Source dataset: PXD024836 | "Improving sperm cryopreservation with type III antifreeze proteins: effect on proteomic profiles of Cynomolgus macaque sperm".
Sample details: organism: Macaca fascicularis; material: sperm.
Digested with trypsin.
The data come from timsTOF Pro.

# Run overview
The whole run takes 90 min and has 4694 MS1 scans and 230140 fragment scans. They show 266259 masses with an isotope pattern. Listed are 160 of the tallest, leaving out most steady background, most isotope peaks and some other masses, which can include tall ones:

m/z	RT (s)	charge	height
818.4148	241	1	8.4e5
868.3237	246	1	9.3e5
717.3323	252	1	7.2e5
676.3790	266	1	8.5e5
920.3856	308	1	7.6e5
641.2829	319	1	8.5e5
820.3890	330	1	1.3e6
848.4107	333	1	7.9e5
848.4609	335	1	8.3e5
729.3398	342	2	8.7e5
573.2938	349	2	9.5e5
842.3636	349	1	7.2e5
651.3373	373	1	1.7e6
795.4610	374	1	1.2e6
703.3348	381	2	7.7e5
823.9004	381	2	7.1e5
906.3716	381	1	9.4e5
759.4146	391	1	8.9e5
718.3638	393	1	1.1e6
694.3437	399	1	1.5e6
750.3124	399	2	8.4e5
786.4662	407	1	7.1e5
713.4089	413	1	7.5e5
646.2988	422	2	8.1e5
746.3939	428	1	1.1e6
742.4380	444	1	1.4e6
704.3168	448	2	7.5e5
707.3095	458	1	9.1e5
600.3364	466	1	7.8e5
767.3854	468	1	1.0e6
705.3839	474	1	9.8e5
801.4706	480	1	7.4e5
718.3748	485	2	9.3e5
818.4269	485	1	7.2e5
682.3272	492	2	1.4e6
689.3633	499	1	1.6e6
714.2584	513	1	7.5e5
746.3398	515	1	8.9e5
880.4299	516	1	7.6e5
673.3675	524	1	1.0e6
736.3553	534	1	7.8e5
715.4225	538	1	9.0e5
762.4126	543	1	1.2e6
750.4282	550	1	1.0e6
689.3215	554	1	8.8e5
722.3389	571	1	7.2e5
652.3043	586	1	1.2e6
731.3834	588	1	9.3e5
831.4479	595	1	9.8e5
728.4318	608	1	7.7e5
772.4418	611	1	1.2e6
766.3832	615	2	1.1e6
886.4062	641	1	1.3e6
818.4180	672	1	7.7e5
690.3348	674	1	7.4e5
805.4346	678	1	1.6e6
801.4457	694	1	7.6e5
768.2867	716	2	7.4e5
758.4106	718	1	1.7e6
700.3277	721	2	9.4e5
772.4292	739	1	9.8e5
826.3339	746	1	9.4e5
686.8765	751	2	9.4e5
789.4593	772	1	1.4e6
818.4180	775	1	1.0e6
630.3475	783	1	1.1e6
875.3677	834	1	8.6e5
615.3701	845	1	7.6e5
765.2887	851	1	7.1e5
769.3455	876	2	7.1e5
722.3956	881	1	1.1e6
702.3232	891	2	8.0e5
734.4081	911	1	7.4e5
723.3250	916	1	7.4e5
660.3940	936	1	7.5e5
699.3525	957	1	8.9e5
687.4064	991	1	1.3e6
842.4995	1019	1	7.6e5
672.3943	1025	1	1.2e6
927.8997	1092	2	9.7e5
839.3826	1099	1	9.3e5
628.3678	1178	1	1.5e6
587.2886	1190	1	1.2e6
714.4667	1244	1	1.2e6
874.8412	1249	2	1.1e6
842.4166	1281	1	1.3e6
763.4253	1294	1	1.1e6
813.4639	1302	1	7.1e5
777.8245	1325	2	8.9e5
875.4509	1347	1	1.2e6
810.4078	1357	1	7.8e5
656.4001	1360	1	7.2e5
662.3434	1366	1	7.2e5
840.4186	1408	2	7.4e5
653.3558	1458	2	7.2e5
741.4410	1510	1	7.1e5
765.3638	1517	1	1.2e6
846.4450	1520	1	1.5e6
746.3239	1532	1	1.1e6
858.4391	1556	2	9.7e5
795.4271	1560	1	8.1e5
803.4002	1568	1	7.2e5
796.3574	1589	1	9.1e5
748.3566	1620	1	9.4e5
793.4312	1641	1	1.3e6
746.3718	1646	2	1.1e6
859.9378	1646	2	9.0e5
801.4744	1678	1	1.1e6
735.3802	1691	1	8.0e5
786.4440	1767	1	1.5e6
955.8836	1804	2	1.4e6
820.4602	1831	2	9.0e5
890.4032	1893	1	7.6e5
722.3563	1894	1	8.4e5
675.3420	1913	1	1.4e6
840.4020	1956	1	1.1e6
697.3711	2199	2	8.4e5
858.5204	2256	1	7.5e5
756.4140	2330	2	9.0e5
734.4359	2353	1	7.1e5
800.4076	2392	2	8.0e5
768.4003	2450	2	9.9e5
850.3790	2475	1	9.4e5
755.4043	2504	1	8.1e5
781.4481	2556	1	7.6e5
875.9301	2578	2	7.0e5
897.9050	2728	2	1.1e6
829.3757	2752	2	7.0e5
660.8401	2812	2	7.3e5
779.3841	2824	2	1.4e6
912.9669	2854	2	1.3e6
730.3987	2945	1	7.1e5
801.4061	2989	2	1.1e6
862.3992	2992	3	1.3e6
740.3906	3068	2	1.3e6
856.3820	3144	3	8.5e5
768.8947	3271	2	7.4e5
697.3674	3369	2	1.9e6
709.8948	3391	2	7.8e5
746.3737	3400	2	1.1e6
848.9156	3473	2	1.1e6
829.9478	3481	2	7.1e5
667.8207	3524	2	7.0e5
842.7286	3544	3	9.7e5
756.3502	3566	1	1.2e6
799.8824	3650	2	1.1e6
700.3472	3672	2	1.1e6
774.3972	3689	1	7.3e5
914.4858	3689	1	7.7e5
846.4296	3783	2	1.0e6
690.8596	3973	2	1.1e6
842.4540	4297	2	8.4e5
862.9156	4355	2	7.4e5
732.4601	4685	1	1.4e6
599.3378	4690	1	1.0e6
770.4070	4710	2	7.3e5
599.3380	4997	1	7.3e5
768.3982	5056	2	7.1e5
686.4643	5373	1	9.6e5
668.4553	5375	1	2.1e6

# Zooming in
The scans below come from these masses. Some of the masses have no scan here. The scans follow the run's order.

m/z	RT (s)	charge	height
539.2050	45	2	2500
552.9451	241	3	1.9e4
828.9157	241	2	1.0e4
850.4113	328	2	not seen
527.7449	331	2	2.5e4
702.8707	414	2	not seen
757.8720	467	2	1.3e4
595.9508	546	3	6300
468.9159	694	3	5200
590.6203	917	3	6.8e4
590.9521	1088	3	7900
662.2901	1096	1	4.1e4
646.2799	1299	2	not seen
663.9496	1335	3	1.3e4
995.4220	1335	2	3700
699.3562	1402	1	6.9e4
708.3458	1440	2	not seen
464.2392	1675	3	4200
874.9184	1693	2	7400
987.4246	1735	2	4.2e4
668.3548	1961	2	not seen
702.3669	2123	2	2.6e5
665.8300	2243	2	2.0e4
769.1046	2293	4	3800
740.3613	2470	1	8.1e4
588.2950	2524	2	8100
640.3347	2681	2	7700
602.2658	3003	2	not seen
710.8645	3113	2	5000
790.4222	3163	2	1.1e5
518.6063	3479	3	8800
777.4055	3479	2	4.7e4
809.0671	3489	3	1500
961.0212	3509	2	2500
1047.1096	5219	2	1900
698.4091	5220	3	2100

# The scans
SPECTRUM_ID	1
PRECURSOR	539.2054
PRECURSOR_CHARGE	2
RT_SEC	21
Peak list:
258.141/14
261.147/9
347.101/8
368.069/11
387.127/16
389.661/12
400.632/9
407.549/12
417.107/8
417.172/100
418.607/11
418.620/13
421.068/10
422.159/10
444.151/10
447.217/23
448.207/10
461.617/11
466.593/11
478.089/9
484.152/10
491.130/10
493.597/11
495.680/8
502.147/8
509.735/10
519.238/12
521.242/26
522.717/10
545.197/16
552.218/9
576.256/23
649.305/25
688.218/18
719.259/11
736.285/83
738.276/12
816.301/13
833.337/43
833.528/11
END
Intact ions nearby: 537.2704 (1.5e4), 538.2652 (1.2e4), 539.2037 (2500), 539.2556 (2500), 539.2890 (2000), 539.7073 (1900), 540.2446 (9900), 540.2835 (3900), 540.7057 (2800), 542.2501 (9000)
Candidate: EDPC[Carbamidomethyl]EGENK - very high, 99%
Labelled peaks: 447.217 [y4], 576.256 [y5], 736.285 [y6], 833.337 [y7], 417.172 [y7++], 688.218 [b6], 719.259 [y6-NH3], 347.101 [int. C[Carbamidomethyl]EG], 387.127 [int. PC[Carbamidomethyl]E], 444.151 [int. PC[Carbamidomethyl]EG]

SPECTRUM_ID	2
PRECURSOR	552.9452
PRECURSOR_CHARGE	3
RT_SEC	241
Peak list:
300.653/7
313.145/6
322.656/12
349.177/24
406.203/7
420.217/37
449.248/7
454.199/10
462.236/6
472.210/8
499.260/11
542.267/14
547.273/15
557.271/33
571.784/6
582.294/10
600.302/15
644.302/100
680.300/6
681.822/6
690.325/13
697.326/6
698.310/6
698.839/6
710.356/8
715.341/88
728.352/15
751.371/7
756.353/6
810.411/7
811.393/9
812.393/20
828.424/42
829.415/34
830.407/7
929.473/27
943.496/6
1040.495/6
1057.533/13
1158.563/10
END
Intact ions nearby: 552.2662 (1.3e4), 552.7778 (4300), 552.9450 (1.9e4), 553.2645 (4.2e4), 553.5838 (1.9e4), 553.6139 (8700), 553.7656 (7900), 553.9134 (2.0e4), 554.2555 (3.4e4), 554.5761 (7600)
Candidate: KNQQTQTLASHASSR - very high, 99%
Labelled peaks: 349.177 [y3], 420.217 [y4], 557.271 [y5], 644.302 [y6], 322.656 [y6++], 715.341 [y7], 828.424 [y8], 929.473 [y9], 1057.533 [y10], 1158.563 [y11], 499.260 [b4], 600.302 [b5], 300.653 [b5++], 728.352 [b6], 829.415 [b7], 697.326 [y7-H2O], 698.310 [y7-NH3], 810.411 [y8-H2O], 1040.495 [y10-NH3], 698.839 [y13-H2O++], 756.353 [y14-NH3++], 582.294 [b5-H2O], 710.356 [b6-H2O], 811.393 [b7-H2O], 812.393 [b7-NH3], 406.203 [b7-H2O++], 542.267 [b10-NH3++], 547.273 [precursor-NH3+++], 472.210 [int. NQQT]

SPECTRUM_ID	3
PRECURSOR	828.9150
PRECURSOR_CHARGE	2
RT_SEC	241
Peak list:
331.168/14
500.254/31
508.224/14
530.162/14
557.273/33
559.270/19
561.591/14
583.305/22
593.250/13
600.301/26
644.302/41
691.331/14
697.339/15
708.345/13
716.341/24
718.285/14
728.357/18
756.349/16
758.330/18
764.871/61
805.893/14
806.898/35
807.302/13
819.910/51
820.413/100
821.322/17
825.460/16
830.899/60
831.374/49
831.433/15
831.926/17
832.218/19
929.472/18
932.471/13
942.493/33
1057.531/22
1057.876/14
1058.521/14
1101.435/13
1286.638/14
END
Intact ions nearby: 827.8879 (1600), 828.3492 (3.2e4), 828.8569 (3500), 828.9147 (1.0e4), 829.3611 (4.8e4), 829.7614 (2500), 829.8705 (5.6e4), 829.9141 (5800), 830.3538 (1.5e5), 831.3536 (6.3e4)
Same neutral mass as scan 2, in a different charge state and at about the same time. The peaks in common include scan 2's b5, b6, y5, y6, y9 and y10.
Candidate: KNQQTQTLASHASSR - very high, 99%
Labelled peaks: 557.273 [y5], 644.302 [y6], 929.472 [y9], 1057.531 [y10], 1286.638 [y12], 764.871 [y14++], 600.301 [b5], 728.357 [b6], 942.493 [b8], 331.168 [y3-H2O], 697.339 [y7-H2O], 756.349 [y14-NH3++], 819.910 [precursor-H2O++], 820.413 [precursor-NH3++]

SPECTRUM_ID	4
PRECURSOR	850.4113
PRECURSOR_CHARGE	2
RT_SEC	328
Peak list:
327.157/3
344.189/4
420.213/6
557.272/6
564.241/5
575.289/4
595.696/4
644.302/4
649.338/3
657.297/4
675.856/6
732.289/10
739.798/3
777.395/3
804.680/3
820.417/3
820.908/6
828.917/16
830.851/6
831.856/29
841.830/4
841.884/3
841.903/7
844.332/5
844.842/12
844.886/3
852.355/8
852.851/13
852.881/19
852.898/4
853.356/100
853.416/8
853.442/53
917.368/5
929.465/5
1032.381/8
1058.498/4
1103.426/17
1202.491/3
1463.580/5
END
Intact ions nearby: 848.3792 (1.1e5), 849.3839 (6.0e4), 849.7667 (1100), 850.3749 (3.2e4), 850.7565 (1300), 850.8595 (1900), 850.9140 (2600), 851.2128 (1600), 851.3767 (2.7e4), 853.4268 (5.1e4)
Candidate: K[Carbamyl]NQQTQTLASHASSR - low, 40%; or none of these - low, 60%
Labelled peaks: 420.213 [y4], 557.272 [y5], 644.302 [y6], 929.465 [y9], 841.903 [precursor-NH3++]

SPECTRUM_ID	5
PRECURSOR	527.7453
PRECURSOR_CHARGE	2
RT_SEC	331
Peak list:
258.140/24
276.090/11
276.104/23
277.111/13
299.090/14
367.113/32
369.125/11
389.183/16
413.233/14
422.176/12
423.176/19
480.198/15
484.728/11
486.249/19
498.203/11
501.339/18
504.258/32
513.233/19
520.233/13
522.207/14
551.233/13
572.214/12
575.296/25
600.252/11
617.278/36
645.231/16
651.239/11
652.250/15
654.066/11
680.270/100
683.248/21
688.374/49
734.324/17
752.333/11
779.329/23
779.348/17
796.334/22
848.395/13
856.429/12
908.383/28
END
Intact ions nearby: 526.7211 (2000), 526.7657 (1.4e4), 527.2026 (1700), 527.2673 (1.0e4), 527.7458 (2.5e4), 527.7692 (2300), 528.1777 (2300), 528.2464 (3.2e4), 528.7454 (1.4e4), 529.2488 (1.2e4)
Candidate: S[Dehydrated]HC[Carbamidomethyl]IAEVEK - high, 90%
Labelled peaks: 504.258 [y4], 575.296 [y5], 688.374 [y6], 848.395 [y7], 367.113 [b3], 480.198 [b4], 551.233 [b5], 680.270 [b6], 779.348 [b7], 908.383 [b8], 258.140 [y2-H2O], 486.249 [y4-H2O], 484.728 [y8-NH3++], 413.233 [int. IAEV]

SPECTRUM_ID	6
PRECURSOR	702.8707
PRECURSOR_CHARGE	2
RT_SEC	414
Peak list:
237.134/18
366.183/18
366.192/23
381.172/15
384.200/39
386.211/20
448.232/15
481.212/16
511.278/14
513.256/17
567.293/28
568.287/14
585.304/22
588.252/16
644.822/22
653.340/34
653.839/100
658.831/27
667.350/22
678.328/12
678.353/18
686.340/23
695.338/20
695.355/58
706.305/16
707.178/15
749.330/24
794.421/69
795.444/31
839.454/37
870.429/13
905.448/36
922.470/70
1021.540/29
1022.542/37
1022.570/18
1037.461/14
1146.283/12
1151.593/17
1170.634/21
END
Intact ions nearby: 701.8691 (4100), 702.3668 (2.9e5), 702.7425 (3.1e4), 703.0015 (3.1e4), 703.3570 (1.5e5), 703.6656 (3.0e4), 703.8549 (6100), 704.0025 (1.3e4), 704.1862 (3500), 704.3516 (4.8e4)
Candidate: VHFVQVQPSHAR - very high, 99%
Labelled peaks: 567.293 [y5], 695.355 [y6], 794.421 [y7], 922.470 [y8], 1021.540 [y9], 511.278 [y9++], 653.340 [y11++], 237.134 [b2], 384.200 [b3], 1022.542 [b9], 366.183 [y3-NH3], 678.328 [y6-NH3], 905.448 [y8-NH3], 1151.593 [y10-NH3], 644.822 [y11-NH3++], 366.192 [b3-H2O]

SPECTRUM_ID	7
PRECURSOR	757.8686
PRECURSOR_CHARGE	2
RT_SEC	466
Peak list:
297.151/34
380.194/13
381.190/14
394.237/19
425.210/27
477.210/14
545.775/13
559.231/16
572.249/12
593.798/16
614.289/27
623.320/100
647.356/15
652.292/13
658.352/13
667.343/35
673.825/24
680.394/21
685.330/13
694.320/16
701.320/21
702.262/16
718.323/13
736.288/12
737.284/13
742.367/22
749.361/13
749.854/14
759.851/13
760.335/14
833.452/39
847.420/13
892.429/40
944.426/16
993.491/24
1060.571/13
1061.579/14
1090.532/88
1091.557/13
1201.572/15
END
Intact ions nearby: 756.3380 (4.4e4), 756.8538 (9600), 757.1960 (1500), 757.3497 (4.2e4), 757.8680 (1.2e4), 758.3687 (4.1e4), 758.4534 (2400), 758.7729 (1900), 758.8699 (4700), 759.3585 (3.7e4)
Candidate: PAGAQPC[Carbamidomethyl]PLPQHNK - high, 90%
Labelled peaks: 623.320 [y5], 833.452 [y7], 993.491 [y8], 1090.532 [y9], 545.775 [y9++], 673.825 [y12++], 297.151 [b4], 425.210 [b5], 892.429 [b9], 381.190 [y3-NH3], 1201.572 [y10-NH3], 749.361 [precursor-NH3++]

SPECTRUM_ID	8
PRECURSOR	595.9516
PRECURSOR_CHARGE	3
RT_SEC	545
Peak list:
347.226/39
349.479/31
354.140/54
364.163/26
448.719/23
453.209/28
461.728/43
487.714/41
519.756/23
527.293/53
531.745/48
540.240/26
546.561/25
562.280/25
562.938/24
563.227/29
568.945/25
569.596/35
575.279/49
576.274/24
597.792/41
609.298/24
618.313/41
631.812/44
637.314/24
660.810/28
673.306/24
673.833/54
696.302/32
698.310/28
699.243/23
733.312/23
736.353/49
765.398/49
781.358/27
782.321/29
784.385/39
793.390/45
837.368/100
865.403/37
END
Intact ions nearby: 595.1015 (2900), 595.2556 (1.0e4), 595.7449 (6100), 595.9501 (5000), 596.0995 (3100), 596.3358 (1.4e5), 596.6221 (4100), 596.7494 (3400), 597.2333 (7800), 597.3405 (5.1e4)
Candidate: HLLYEHQNNLTEM[Oxidation]K - high, 90%
Labelled peaks: 637.314 [y5], 865.403 [y7], 527.293 [b4], 793.390 [b6], 575.279 [b9++], 631.812 [b10++], 673.833 [b11-NH3++], 765.398 [a6]
Likely co-fragmented peptide: SEHGWVMC[Carbamidomethyl]GK, 2+, precursor 595.75. Ions: 354.140 [b3], 364.163 [y3], 696.302 [b6], 837.368 [y7]

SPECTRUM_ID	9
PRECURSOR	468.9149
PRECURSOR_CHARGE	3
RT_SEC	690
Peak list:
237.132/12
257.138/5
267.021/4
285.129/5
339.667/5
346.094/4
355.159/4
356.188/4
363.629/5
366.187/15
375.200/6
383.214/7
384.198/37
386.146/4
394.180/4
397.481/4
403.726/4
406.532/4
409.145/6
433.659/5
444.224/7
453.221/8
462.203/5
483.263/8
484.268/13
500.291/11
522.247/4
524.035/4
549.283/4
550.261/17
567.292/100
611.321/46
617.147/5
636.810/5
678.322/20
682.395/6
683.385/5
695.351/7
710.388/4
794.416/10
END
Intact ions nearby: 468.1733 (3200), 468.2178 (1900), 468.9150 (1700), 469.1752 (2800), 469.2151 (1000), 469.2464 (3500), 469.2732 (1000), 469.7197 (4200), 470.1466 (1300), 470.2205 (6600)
Same neutral mass as scan 6, at another charge, but 5 min later. Shared peaks include scan 6's b2, b3, y5, y6 and y7.
Candidate: VHFVQVQPSHAR - very high, 99%
Labelled peaks: 383.214 [y3], 567.292 [y5], 695.351 [y6], 794.416 [y7], 237.132 [b2], 384.198 [b3], 483.263 [b4], 611.321 [b5], 710.388 [b6], 549.283 [y5-H2O], 550.261 [y5-NH3], 678.322 [y6-NH3], 339.667 [y6-NH3++], 366.187 [b3-H2O], 682.395 [a6], 257.138 [int. HF-CO], 285.129 [int. HF], 356.188 [int. QVQ], 375.200 [int. FVQ]

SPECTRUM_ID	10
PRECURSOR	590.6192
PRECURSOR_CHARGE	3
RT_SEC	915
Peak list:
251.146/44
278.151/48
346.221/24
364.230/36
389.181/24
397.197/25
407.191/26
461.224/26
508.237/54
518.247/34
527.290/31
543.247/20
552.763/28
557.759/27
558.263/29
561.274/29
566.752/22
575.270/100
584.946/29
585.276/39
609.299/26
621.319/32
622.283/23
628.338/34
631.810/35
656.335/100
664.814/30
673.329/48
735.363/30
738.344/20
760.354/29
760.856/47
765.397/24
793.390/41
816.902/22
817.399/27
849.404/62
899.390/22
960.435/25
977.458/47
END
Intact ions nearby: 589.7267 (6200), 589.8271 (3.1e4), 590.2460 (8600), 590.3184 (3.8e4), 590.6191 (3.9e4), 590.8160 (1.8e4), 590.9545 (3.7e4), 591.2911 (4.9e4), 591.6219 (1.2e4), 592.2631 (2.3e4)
Against scan 8, this peptide measures about 16.00 Da lighter. The peaks in common include scan 8's b4, b6, b9++ and b10++. Moved by the same mass: that scan's y5 to 621.319, y7 to 849.404.
Candidate: HLLYEHQNNLTEMK - very high, 99%
Labelled peaks: 278.151 [y2], 407.191 [y3], 508.237 [y4], 621.319 [y5], 735.363 [y6], 849.404 [y7], 977.458 [y8], 557.759 [y9++], 622.283 [y10++], 760.354 [y12++], 816.902 [y13++], 251.146 [b2], 364.230 [b3], 527.290 [b4], 656.335 [b5], 793.390 [b6], 397.197 [b6++], 461.224 [b7++], 518.247 [b8++], 575.270 [b9++], 631.810 [b10++], 389.181 [y3-H2O], 960.435 [y8-NH3], 346.221 [b3-H2O], 566.752 [b9-NH3++], 673.329 [b11-H2O++], 738.344 [b12-NH3++], 628.338 [a5], 765.397 [a6], 584.946 [precursor-NH3+++], 543.247 [int. LYEH], 558.263 [y9++ iso1], 585.276 [precursor-NH3+++ iso1], 760.856 [y12++ iso1], 817.399 [y13++ iso1]

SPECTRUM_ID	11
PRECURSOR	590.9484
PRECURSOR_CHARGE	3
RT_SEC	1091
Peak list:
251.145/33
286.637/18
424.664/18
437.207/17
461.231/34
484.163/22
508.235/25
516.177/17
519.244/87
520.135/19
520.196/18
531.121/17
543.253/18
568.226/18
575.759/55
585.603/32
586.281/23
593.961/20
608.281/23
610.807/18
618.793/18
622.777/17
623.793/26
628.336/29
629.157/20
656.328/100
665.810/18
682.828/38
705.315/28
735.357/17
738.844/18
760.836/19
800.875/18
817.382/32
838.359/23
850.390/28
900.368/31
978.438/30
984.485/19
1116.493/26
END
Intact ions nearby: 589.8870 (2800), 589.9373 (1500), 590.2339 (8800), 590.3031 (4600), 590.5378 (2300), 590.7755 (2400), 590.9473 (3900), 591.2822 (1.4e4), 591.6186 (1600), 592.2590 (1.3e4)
Relative to scan 10, this peptide measures about 0.99 Da heavier. Shared peaks include that scan's b2, b5, b7++, y4 and y6. Moved by the same mass, divided by the ion's charge: that scan's b9++ to 575.759, y7 to 850.390, y8 to 978.438, y10++ to 622.777, y12++ to 760.836.
Candidate: HLLYEHQN[Deamidated]NLTEMK - high, 90%; or HLLYEHQNN[Deamidated]LTEMK - very low, 10%
Positional isomers that this scan does not fully resolve.
Labelled peaks, assuming the first: 508.235 [y4], 735.357 [y6], 850.390 [y7], 978.438 [y8], 622.777 [y10++], 760.836 [y12++], 817.382 [y13++], 251.145 [b2], 656.328 [b5], 461.231 [b7++], 575.759 [b9++], 682.828 [b11++], 623.793 [b10-NH3++], 738.844 [b12-NH3++], 628.336 [a5]

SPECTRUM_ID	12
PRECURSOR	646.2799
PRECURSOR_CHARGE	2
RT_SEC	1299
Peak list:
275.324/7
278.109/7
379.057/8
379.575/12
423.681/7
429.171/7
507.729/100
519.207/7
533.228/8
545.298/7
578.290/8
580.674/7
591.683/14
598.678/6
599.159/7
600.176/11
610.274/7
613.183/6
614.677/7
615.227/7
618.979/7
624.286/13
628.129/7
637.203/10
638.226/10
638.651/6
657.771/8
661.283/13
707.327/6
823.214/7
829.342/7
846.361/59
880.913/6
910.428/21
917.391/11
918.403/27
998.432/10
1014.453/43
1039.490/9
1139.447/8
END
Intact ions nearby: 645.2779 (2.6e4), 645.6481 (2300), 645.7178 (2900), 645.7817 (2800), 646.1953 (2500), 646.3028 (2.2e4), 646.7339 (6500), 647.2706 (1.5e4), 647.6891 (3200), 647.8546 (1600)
Candidate: YNPAGQQDQDR - very high, 99%
Labelled peaks: 533.228 [y4], 661.283 [y5], 846.361 [y7], 423.681 [y7++], 917.391 [y8], 1014.453 [y9], 507.729 [y9++], 278.109 [b2], 829.342 [y7-NH3], 429.171 [b4-NH3]

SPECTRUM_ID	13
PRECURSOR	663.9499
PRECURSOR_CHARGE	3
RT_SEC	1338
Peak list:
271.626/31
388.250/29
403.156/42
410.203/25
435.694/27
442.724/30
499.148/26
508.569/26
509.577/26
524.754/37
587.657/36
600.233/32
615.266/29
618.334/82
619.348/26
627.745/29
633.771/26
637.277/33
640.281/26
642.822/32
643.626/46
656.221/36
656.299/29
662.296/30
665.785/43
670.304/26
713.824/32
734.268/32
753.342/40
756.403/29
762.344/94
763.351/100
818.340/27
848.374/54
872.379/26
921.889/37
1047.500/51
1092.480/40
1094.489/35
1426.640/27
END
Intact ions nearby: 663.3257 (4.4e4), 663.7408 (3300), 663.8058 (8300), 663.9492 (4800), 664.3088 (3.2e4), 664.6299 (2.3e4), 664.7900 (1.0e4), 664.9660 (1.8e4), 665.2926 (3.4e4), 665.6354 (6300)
Candidate: FM[Oxidation]GDPSYEYEHTELQK - very high, 99%
Labelled peaks: 388.250 [y3], 618.334 [y5], 442.724 [y7++], 1047.500 [y8], 670.304 [y10++], 1426.640 [y11], 713.824 [y11++], 762.344 [y12++], 848.374 [y14++], 921.889 [y15++], 753.342 [y12-H2O++], 403.156 [b4-CH4SO]

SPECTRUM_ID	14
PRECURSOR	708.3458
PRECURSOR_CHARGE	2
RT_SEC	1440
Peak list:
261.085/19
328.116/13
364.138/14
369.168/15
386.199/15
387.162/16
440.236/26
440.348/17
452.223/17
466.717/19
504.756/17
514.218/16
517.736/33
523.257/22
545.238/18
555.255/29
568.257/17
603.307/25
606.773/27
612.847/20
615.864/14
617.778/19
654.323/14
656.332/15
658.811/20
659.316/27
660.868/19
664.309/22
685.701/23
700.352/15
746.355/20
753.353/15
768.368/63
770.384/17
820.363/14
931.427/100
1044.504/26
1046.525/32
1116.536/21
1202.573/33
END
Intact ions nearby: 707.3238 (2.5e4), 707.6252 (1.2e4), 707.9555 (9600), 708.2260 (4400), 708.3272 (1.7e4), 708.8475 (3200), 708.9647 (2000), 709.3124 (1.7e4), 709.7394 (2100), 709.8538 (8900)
Candidate: VNSALYNVDAGHR - very high, 99%
Labelled peaks: 440.236 [y4], 555.255 [y5], 654.323 [y6], 768.368 [y7], 931.427 [y8], 1044.504 [y9], 1202.573 [y11], 658.811 [y12++], 386.199 [int. NSAL], 659.316 [y12++ iso1]

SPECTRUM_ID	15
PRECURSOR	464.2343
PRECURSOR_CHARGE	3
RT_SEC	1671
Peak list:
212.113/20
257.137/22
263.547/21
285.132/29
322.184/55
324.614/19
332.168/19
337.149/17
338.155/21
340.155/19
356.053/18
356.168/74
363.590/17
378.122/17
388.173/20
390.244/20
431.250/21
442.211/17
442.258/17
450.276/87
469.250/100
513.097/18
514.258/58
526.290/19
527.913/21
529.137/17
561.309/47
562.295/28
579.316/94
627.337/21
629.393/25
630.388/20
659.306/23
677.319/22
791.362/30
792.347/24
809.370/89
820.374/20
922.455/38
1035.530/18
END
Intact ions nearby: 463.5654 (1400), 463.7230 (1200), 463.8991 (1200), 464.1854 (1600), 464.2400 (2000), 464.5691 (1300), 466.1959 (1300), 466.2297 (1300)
Candidate: HFALIDDEKFR - very high, 99%
Labelled peaks: 322.184 [y2], 450.276 [y3], 579.316 [y4], 809.370 [y6], 922.455 [y7], 1035.530 [y8], 285.132 [b2], 356.168 [b3], 469.250 [b4], 561.309 [y4-H2O], 562.295 [y4-NH3], 677.319 [y5-NH3], 791.362 [y6-H2O], 792.347 [y6-NH3], 338.155 [b3-H2O], 257.137 [a2]

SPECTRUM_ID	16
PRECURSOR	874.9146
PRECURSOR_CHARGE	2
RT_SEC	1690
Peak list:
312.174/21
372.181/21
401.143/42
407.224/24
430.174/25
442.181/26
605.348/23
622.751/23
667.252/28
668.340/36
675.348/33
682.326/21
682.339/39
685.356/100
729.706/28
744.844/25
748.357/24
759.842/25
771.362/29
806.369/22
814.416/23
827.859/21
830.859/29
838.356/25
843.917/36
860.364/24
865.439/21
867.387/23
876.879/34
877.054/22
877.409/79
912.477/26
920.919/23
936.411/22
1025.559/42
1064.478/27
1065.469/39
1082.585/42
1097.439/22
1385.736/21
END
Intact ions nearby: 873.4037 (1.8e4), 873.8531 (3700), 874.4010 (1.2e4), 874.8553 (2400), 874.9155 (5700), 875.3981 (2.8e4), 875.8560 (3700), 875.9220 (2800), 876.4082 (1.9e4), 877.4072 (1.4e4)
Candidate: PGMDEHGLVQPGEVQR - high, 90%
Labelled peaks: 685.356 [y6], 912.477 [y8], 1025.559 [y9], 1082.585 [y10], 401.143 [b4], 667.252 [b6], 936.411 [b9], 1064.478 [b10]

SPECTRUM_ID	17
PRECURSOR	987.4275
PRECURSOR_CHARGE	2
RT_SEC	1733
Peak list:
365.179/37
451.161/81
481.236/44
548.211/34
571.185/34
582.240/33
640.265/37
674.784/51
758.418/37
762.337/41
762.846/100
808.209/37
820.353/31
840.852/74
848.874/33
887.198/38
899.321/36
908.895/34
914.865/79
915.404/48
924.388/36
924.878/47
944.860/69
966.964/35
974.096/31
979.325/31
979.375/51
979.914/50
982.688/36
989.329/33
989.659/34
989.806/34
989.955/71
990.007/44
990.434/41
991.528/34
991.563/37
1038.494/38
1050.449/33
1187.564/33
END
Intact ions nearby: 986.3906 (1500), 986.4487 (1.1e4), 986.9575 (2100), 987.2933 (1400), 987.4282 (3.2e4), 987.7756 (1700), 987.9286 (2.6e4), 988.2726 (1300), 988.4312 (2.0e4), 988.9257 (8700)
Candidate: FMGDPSYEYEHTELQK - low, 60%; or none of these - low, 40%
Labelled peaks: 451.161 [b4], 548.211 [b5]

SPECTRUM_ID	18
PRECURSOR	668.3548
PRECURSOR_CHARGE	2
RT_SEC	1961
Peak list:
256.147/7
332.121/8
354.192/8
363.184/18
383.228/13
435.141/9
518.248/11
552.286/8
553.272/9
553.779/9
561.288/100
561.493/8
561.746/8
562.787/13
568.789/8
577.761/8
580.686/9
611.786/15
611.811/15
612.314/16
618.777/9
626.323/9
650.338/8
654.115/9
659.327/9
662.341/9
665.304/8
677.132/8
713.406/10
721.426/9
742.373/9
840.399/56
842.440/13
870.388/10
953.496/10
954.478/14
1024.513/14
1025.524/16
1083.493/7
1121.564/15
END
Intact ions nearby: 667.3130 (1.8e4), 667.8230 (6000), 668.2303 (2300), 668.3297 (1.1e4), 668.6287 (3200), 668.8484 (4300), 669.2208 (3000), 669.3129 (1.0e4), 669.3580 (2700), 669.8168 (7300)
Candidate: ITPAITNYVTDK - very high, 99%
Labelled peaks: 363.184 [y3], 840.399 [y7], 953.496 [y8], 1024.513 [y9], 1121.564 [y10], 561.288 [y10++], 611.811 [y11++], 383.228 [b4], 552.286 [y10-H2O++], 612.314 [y11++ iso1], 1025.524 [y9 iso1]

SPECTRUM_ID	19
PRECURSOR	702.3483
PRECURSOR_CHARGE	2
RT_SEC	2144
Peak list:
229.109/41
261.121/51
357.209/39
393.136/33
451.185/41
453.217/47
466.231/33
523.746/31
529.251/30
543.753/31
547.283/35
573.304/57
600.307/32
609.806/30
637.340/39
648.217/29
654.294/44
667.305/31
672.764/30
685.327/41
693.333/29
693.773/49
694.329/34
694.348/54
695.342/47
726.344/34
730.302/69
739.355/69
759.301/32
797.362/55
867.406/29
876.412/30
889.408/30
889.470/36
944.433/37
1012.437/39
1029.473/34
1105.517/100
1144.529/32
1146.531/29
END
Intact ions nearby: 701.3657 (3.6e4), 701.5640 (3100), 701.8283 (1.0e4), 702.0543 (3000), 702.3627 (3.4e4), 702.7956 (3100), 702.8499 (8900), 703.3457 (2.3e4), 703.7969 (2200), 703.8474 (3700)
Candidate: WLDLHSNYIDK - high, 90%
Labelled peaks: 739.355 [y6], 876.412 [y7], 1029.473 [b8], 357.209 [y3-H2O], 600.307 [y10-H2O++], 1012.437 [b8-NH3], 693.333 [precursor-H2O++]

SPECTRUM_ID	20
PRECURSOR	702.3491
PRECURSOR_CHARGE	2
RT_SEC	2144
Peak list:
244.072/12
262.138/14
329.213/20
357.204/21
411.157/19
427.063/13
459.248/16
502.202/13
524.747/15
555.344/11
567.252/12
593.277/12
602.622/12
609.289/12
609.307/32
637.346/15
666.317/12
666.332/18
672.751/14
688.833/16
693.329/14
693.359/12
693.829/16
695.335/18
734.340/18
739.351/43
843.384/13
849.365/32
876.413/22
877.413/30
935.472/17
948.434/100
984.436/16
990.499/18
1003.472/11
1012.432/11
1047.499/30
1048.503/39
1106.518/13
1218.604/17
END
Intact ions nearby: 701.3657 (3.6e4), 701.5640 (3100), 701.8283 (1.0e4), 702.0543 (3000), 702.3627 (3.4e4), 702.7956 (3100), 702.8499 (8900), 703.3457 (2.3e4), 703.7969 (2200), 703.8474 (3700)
Candidate: WLDLHSNYIDK - high, 90%
Labelled peaks: 262.138 [y2], 739.351 [y6], 876.413 [y7], 609.307 [y10++], 1012.432 [b8-NH3], 693.359 [precursor-H2O++], 693.829 [precursor-NH3++]

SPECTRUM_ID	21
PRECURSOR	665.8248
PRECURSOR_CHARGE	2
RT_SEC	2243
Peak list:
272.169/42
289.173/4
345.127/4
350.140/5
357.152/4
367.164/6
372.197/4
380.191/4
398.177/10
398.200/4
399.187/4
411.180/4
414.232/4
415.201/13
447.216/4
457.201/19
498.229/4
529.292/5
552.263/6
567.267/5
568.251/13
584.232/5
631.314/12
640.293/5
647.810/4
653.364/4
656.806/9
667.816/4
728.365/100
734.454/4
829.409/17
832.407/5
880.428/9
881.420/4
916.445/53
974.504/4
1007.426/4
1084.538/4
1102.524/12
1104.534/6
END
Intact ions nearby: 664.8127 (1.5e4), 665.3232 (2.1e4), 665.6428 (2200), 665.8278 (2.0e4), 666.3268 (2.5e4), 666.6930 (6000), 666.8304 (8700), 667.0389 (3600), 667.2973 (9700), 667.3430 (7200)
Candidate: GK[Carbamyl]WSTPPFDPR - high, 85%; or none of these - very low, 15%
Labelled peaks: 272.169 [y2], 631.314 [y5], 728.365 [y6], 829.409 [y7], 916.445 [y8], 1102.524 [y9], 415.201 [b3], 398.177 [b3-NH3], 457.201 [int. PPFD]

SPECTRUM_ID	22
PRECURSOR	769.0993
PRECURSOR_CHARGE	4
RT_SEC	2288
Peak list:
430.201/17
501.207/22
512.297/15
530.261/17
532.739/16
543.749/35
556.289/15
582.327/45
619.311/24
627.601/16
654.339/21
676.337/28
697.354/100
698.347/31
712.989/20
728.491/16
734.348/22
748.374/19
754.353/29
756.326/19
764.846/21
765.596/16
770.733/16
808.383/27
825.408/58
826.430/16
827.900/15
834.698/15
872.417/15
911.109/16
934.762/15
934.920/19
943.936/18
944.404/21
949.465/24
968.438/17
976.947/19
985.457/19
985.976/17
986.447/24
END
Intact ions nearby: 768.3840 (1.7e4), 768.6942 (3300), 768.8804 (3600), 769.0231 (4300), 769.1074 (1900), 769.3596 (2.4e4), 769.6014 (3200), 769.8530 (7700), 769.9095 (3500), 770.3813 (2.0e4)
Candidate: FQGLQHLLC[Carbamidomethyl]THMSTMTTTC[Carbamidomethyl]QDAGHAVK - high, 85%; or none of these - very low, 15%
Labelled peaks: 582.327 [y6], 697.354 [y7], 825.408 [y8], 985.457 [y9], 543.749 [y10++], 430.201 [y12+++], 827.900 [b14++], 943.936 [b16++], 808.383 [y8-NH3], 968.438 [y9-NH3], 556.289 [b5-H2O], 934.920 [b16-H2O++], 764.846 [precursor-NH3++++]

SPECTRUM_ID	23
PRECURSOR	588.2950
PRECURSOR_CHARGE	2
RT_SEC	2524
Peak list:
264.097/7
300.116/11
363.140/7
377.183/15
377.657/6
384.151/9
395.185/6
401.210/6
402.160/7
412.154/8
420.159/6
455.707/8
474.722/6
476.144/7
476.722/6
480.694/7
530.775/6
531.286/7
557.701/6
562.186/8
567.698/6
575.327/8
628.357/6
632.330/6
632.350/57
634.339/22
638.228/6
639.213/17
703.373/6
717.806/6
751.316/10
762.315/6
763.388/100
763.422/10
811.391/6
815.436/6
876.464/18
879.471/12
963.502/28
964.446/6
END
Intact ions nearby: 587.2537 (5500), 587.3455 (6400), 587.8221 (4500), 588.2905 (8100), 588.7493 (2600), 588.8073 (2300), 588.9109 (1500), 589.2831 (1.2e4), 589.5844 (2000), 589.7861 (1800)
Candidate: DPSIMGGMIVR - very high, 99%
Labelled peaks: 575.327 [y5], 632.350 [y6], 763.388 [y7], 876.464 [y8], 963.502 [y9], 530.775 [y10++], 300.116 [b3], 395.185 [b4-H2O]

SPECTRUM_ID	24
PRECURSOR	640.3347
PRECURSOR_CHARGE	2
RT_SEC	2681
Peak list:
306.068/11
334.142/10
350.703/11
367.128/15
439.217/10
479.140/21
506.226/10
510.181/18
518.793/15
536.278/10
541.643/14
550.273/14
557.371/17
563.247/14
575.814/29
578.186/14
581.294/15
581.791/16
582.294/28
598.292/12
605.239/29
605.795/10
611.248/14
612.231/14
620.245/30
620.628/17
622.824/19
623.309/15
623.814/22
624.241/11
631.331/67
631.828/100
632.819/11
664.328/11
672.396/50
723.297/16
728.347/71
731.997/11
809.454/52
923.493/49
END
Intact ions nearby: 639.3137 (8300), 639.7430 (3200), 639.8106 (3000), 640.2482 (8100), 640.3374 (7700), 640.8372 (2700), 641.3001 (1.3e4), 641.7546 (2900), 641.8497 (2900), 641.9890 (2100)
Candidate: ENLNHDAIVVR - very high, 99%
Labelled peaks: 557.371 [y5], 672.396 [y6], 809.454 [y7], 923.493 [y8], 518.793 [y9++], 575.814 [y10++], 723.297 [b6], 631.331 [precursor-H2O++], 631.828 [precursor-H2O++ iso1]

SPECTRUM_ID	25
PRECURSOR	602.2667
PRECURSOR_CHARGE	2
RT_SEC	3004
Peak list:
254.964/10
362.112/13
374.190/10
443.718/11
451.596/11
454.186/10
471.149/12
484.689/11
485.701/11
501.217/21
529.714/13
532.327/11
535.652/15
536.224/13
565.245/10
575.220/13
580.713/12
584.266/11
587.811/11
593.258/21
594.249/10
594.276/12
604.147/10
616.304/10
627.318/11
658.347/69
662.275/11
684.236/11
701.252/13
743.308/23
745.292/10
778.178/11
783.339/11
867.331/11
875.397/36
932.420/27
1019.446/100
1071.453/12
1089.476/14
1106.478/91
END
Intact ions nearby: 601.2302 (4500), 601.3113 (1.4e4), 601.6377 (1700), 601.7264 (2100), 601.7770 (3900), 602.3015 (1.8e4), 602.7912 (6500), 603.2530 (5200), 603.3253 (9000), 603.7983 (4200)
Candidate: PSSGGC[Carbamidomethyl]GPANTAK - high, 90%
Labelled peaks: 658.347 [y7], 875.397 [y9], 932.420 [y10], 1019.446 [y11], 1106.478 [y12], 501.217 [y11-H2O++], 867.331 [b10-H2O], 593.258 [precursor-H2O++], 362.112 [int. SGGC[Carbamidomethyl]]

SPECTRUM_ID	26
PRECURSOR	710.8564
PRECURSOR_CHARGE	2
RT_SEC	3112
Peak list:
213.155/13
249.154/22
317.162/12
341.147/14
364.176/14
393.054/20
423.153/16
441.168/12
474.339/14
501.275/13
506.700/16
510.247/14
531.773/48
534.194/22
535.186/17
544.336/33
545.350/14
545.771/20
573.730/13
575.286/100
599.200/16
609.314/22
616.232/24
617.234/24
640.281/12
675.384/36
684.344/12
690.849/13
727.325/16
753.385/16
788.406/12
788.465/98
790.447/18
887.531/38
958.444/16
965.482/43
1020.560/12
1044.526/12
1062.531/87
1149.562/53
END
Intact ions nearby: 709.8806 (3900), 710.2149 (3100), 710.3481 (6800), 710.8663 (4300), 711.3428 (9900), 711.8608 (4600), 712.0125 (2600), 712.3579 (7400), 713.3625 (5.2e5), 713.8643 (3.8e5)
Candidate: SNSNMVIMLIGNK - moderate, 80%; or none of these - very low, 20%
Labelled peaks: 544.336 [y5], 675.384 [y6], 788.465 [y7], 887.531 [y8], 534.194 [b5], 501.275 [y9-NH3++], 616.232 [b6-NH3]

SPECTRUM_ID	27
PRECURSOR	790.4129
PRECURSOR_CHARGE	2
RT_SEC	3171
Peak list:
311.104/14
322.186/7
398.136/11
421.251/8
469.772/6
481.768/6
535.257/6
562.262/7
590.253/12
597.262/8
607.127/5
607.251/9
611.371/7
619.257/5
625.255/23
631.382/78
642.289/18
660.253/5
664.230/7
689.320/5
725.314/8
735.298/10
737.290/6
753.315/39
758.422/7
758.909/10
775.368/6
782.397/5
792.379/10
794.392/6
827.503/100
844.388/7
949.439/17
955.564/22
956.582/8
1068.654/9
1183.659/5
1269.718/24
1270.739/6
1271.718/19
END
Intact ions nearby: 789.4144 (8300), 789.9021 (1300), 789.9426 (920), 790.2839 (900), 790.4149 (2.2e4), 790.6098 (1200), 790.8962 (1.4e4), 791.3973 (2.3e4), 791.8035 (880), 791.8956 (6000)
Candidate: YM[Oxidation]SGGLQPVPIVFR - very high, 99%
Labelled peaks: 322.186 [y2], 421.251 [y3], 631.382 [y5], 827.503 [y7], 955.564 [y8], 1068.654 [y9], 1269.718 [y12], 311.104 [b2], 398.136 [b3], 625.255 [b6], 753.315 [b7], 949.439 [b9], 469.772 [y8-NH3++], 607.251 [b6-H2O], 689.320 [b7-CH4SO], 735.298 [b7-H2O], 597.262 [a6]

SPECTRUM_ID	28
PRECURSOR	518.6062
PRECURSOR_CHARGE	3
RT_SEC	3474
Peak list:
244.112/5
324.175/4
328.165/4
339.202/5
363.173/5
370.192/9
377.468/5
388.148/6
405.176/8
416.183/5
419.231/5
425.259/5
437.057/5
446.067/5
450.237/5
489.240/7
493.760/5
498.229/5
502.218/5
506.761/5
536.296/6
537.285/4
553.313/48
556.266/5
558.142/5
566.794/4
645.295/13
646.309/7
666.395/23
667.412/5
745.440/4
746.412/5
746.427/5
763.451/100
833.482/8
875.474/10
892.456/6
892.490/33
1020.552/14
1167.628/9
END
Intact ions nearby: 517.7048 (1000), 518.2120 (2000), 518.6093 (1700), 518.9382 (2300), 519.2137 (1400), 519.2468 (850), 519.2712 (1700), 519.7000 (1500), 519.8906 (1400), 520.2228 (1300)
Candidate: WTVFQEPIQLHR - very high, 99%
Labelled peaks: 425.259 [y3], 553.313 [y4], 666.395 [y5], 763.451 [y6], 892.490 [y7], 1020.552 [y8], 1167.628 [y9], 536.296 [y4-NH3], 746.427 [y6-NH3], 875.474 [y7-NH3], 645.295 [b5-NH3], 339.202 [int. PIQ], 405.176 [int. FQE]

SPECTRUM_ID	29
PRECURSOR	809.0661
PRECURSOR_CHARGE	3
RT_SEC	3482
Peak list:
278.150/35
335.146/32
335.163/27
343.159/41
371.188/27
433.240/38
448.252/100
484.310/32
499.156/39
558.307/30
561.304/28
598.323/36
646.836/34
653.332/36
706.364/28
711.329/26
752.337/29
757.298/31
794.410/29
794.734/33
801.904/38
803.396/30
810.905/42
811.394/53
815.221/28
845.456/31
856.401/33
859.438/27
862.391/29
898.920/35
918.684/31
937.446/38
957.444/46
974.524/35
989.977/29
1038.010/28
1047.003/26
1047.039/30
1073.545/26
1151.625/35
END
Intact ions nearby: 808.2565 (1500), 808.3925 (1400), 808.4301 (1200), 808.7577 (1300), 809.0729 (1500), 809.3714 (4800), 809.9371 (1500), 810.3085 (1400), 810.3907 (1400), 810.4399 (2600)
Candidate: no confident match

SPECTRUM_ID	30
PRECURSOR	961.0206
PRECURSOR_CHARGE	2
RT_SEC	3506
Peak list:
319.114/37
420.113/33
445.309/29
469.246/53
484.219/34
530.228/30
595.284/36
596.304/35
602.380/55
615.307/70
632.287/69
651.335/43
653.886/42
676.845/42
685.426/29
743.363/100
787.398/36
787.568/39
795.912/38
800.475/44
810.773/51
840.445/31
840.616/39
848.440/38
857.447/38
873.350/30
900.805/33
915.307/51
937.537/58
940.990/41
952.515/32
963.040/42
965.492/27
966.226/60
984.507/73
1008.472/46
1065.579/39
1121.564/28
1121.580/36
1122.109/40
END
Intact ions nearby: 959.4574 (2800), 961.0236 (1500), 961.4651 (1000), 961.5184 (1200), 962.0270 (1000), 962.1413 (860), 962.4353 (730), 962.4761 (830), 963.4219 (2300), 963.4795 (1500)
Candidate: LLQEMQIQHPTASLIAK - moderate, 75%; or none of these - very low, 25%
Labelled peaks: 602.380 [y6], 800.475 [y8], 937.537 [y9], 1065.579 [y10], 653.886 [y12++], 615.307 [b5], 743.363 [b6], 984.507 [b8], 1121.580 [b9], 795.912 [b14++], 685.426 [y7-H2O], 651.335 [b11-H2O++], 787.398 [b14-NH3++], 952.515 [precursor-NH3++]

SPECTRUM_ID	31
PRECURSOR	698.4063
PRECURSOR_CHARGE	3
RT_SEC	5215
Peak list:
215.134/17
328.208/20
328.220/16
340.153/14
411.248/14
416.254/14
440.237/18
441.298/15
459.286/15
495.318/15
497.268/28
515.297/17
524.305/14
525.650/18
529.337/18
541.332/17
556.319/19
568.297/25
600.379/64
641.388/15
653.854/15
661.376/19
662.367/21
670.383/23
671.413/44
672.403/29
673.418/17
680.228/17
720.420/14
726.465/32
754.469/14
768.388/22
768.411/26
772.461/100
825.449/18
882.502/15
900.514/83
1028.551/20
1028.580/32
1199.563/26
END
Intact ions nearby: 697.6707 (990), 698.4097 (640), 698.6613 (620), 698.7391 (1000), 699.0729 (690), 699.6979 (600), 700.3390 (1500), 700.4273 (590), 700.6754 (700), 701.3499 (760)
Candidate: TLLLDVVPTIQQTAALALGR - high, 90%
Labelled peaks: 416.254 [y4], 529.337 [y5], 600.379 [y6], 671.413 [y7], 772.461 [y8], 900.514 [y9], 1028.580 [y10], 670.383 [y13++], 215.134 [b2], 328.220 [b3], 441.298 [b4], 556.319 [b5], 754.469 [b7], 882.502 [y9-H2O], 661.376 [y13-H2O++], 726.465 [a7]

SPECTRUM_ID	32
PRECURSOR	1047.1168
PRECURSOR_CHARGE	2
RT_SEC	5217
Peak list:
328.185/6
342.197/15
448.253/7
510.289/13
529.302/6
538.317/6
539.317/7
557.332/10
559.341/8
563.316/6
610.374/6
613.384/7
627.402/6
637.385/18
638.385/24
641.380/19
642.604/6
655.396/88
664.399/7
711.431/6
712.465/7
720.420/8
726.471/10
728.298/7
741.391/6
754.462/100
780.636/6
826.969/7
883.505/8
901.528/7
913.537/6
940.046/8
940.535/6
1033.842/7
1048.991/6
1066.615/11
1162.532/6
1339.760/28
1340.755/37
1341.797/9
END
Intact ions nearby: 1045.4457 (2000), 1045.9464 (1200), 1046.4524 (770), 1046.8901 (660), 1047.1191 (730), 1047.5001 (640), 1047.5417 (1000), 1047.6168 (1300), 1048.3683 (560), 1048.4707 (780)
Candidate: TLLLDVVPTIQQTAALALGR - high, 90%
Labelled peaks: 1339.760 [y13], 826.969 [y16++], 883.505 [y17++], 940.046 [y18++], 655.396 [b6], 754.462 [b7], 538.317 [b5-H2O], 637.385 [b6-H2O], 627.402 [a6], 726.471 [a7], 328.185 [int. LDV], 342.197 [int. LLD], 1340.755 [y13 iso1]

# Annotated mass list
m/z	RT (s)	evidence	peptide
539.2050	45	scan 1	EDPC[Carbamidomethyl]EGENK
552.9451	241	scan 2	KNQQTQTLASHASSR
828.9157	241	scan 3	KNQQTQTLASHASSR
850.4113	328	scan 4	K[Carbamyl]NQQTQTLASHASSR (only a guess)
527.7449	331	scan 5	S[Dehydrated]HC[Carbamidomethyl]IAEVEK
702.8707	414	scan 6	VHFVQVQPSHAR
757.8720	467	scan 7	PAGAQPC[Carbamidomethyl]PLPQHNK
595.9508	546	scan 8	HLLYEHQNNLTEM[Oxidation]K
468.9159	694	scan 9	VHFVQVQPSHAR
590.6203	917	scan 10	HLLYEHQNNLTEMK
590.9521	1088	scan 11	HLLYEHQN[Deamidated]NLTEMK (site uncertain)
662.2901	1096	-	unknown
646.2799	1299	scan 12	YNPAGQQDQDR
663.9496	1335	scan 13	FM[Oxidation]GDPSYEYEHTELQK
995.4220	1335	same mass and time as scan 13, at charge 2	FM[Oxidation]GDPSYEYEHTELQK
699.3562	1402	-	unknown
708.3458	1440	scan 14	VNSALYNVDAGHR
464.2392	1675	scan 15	HFALIDDEKFR
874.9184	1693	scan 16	PGMDEHGLVQPGEVQR
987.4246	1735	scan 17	FMGDPSYEYEHTELQK (uncertain)
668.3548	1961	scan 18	ITPAITNYVTDK
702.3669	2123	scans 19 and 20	WLDLHSNYIDK
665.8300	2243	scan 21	GK[Carbamyl]WSTPPFDPR
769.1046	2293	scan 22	FQGLQHLLC[Carbamidomethyl]THMSTMTTTC[Carbamidomethyl]QDAGHAVK
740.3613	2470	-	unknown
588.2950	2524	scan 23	DPSIMGGMIVR
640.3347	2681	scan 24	ENLNHDAIVVR
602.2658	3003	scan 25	PSSGGC[Carbamidomethyl]GPANTAK
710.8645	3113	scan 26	SNSNMVIMLIGNK (uncertain)
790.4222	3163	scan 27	YM[Oxidation]SGGLQPVPIVFR
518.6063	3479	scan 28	WTVFQEPIQLHR
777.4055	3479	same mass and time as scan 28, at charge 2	WTVFQEPIQLHR
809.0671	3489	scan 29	unknown
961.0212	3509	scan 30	LLQEMQIQHPTASLIAK (uncertain)
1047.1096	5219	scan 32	TLLLDVVPTIQQTAALALGR
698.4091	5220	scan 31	TLLLDVVPTIQQTAALALGR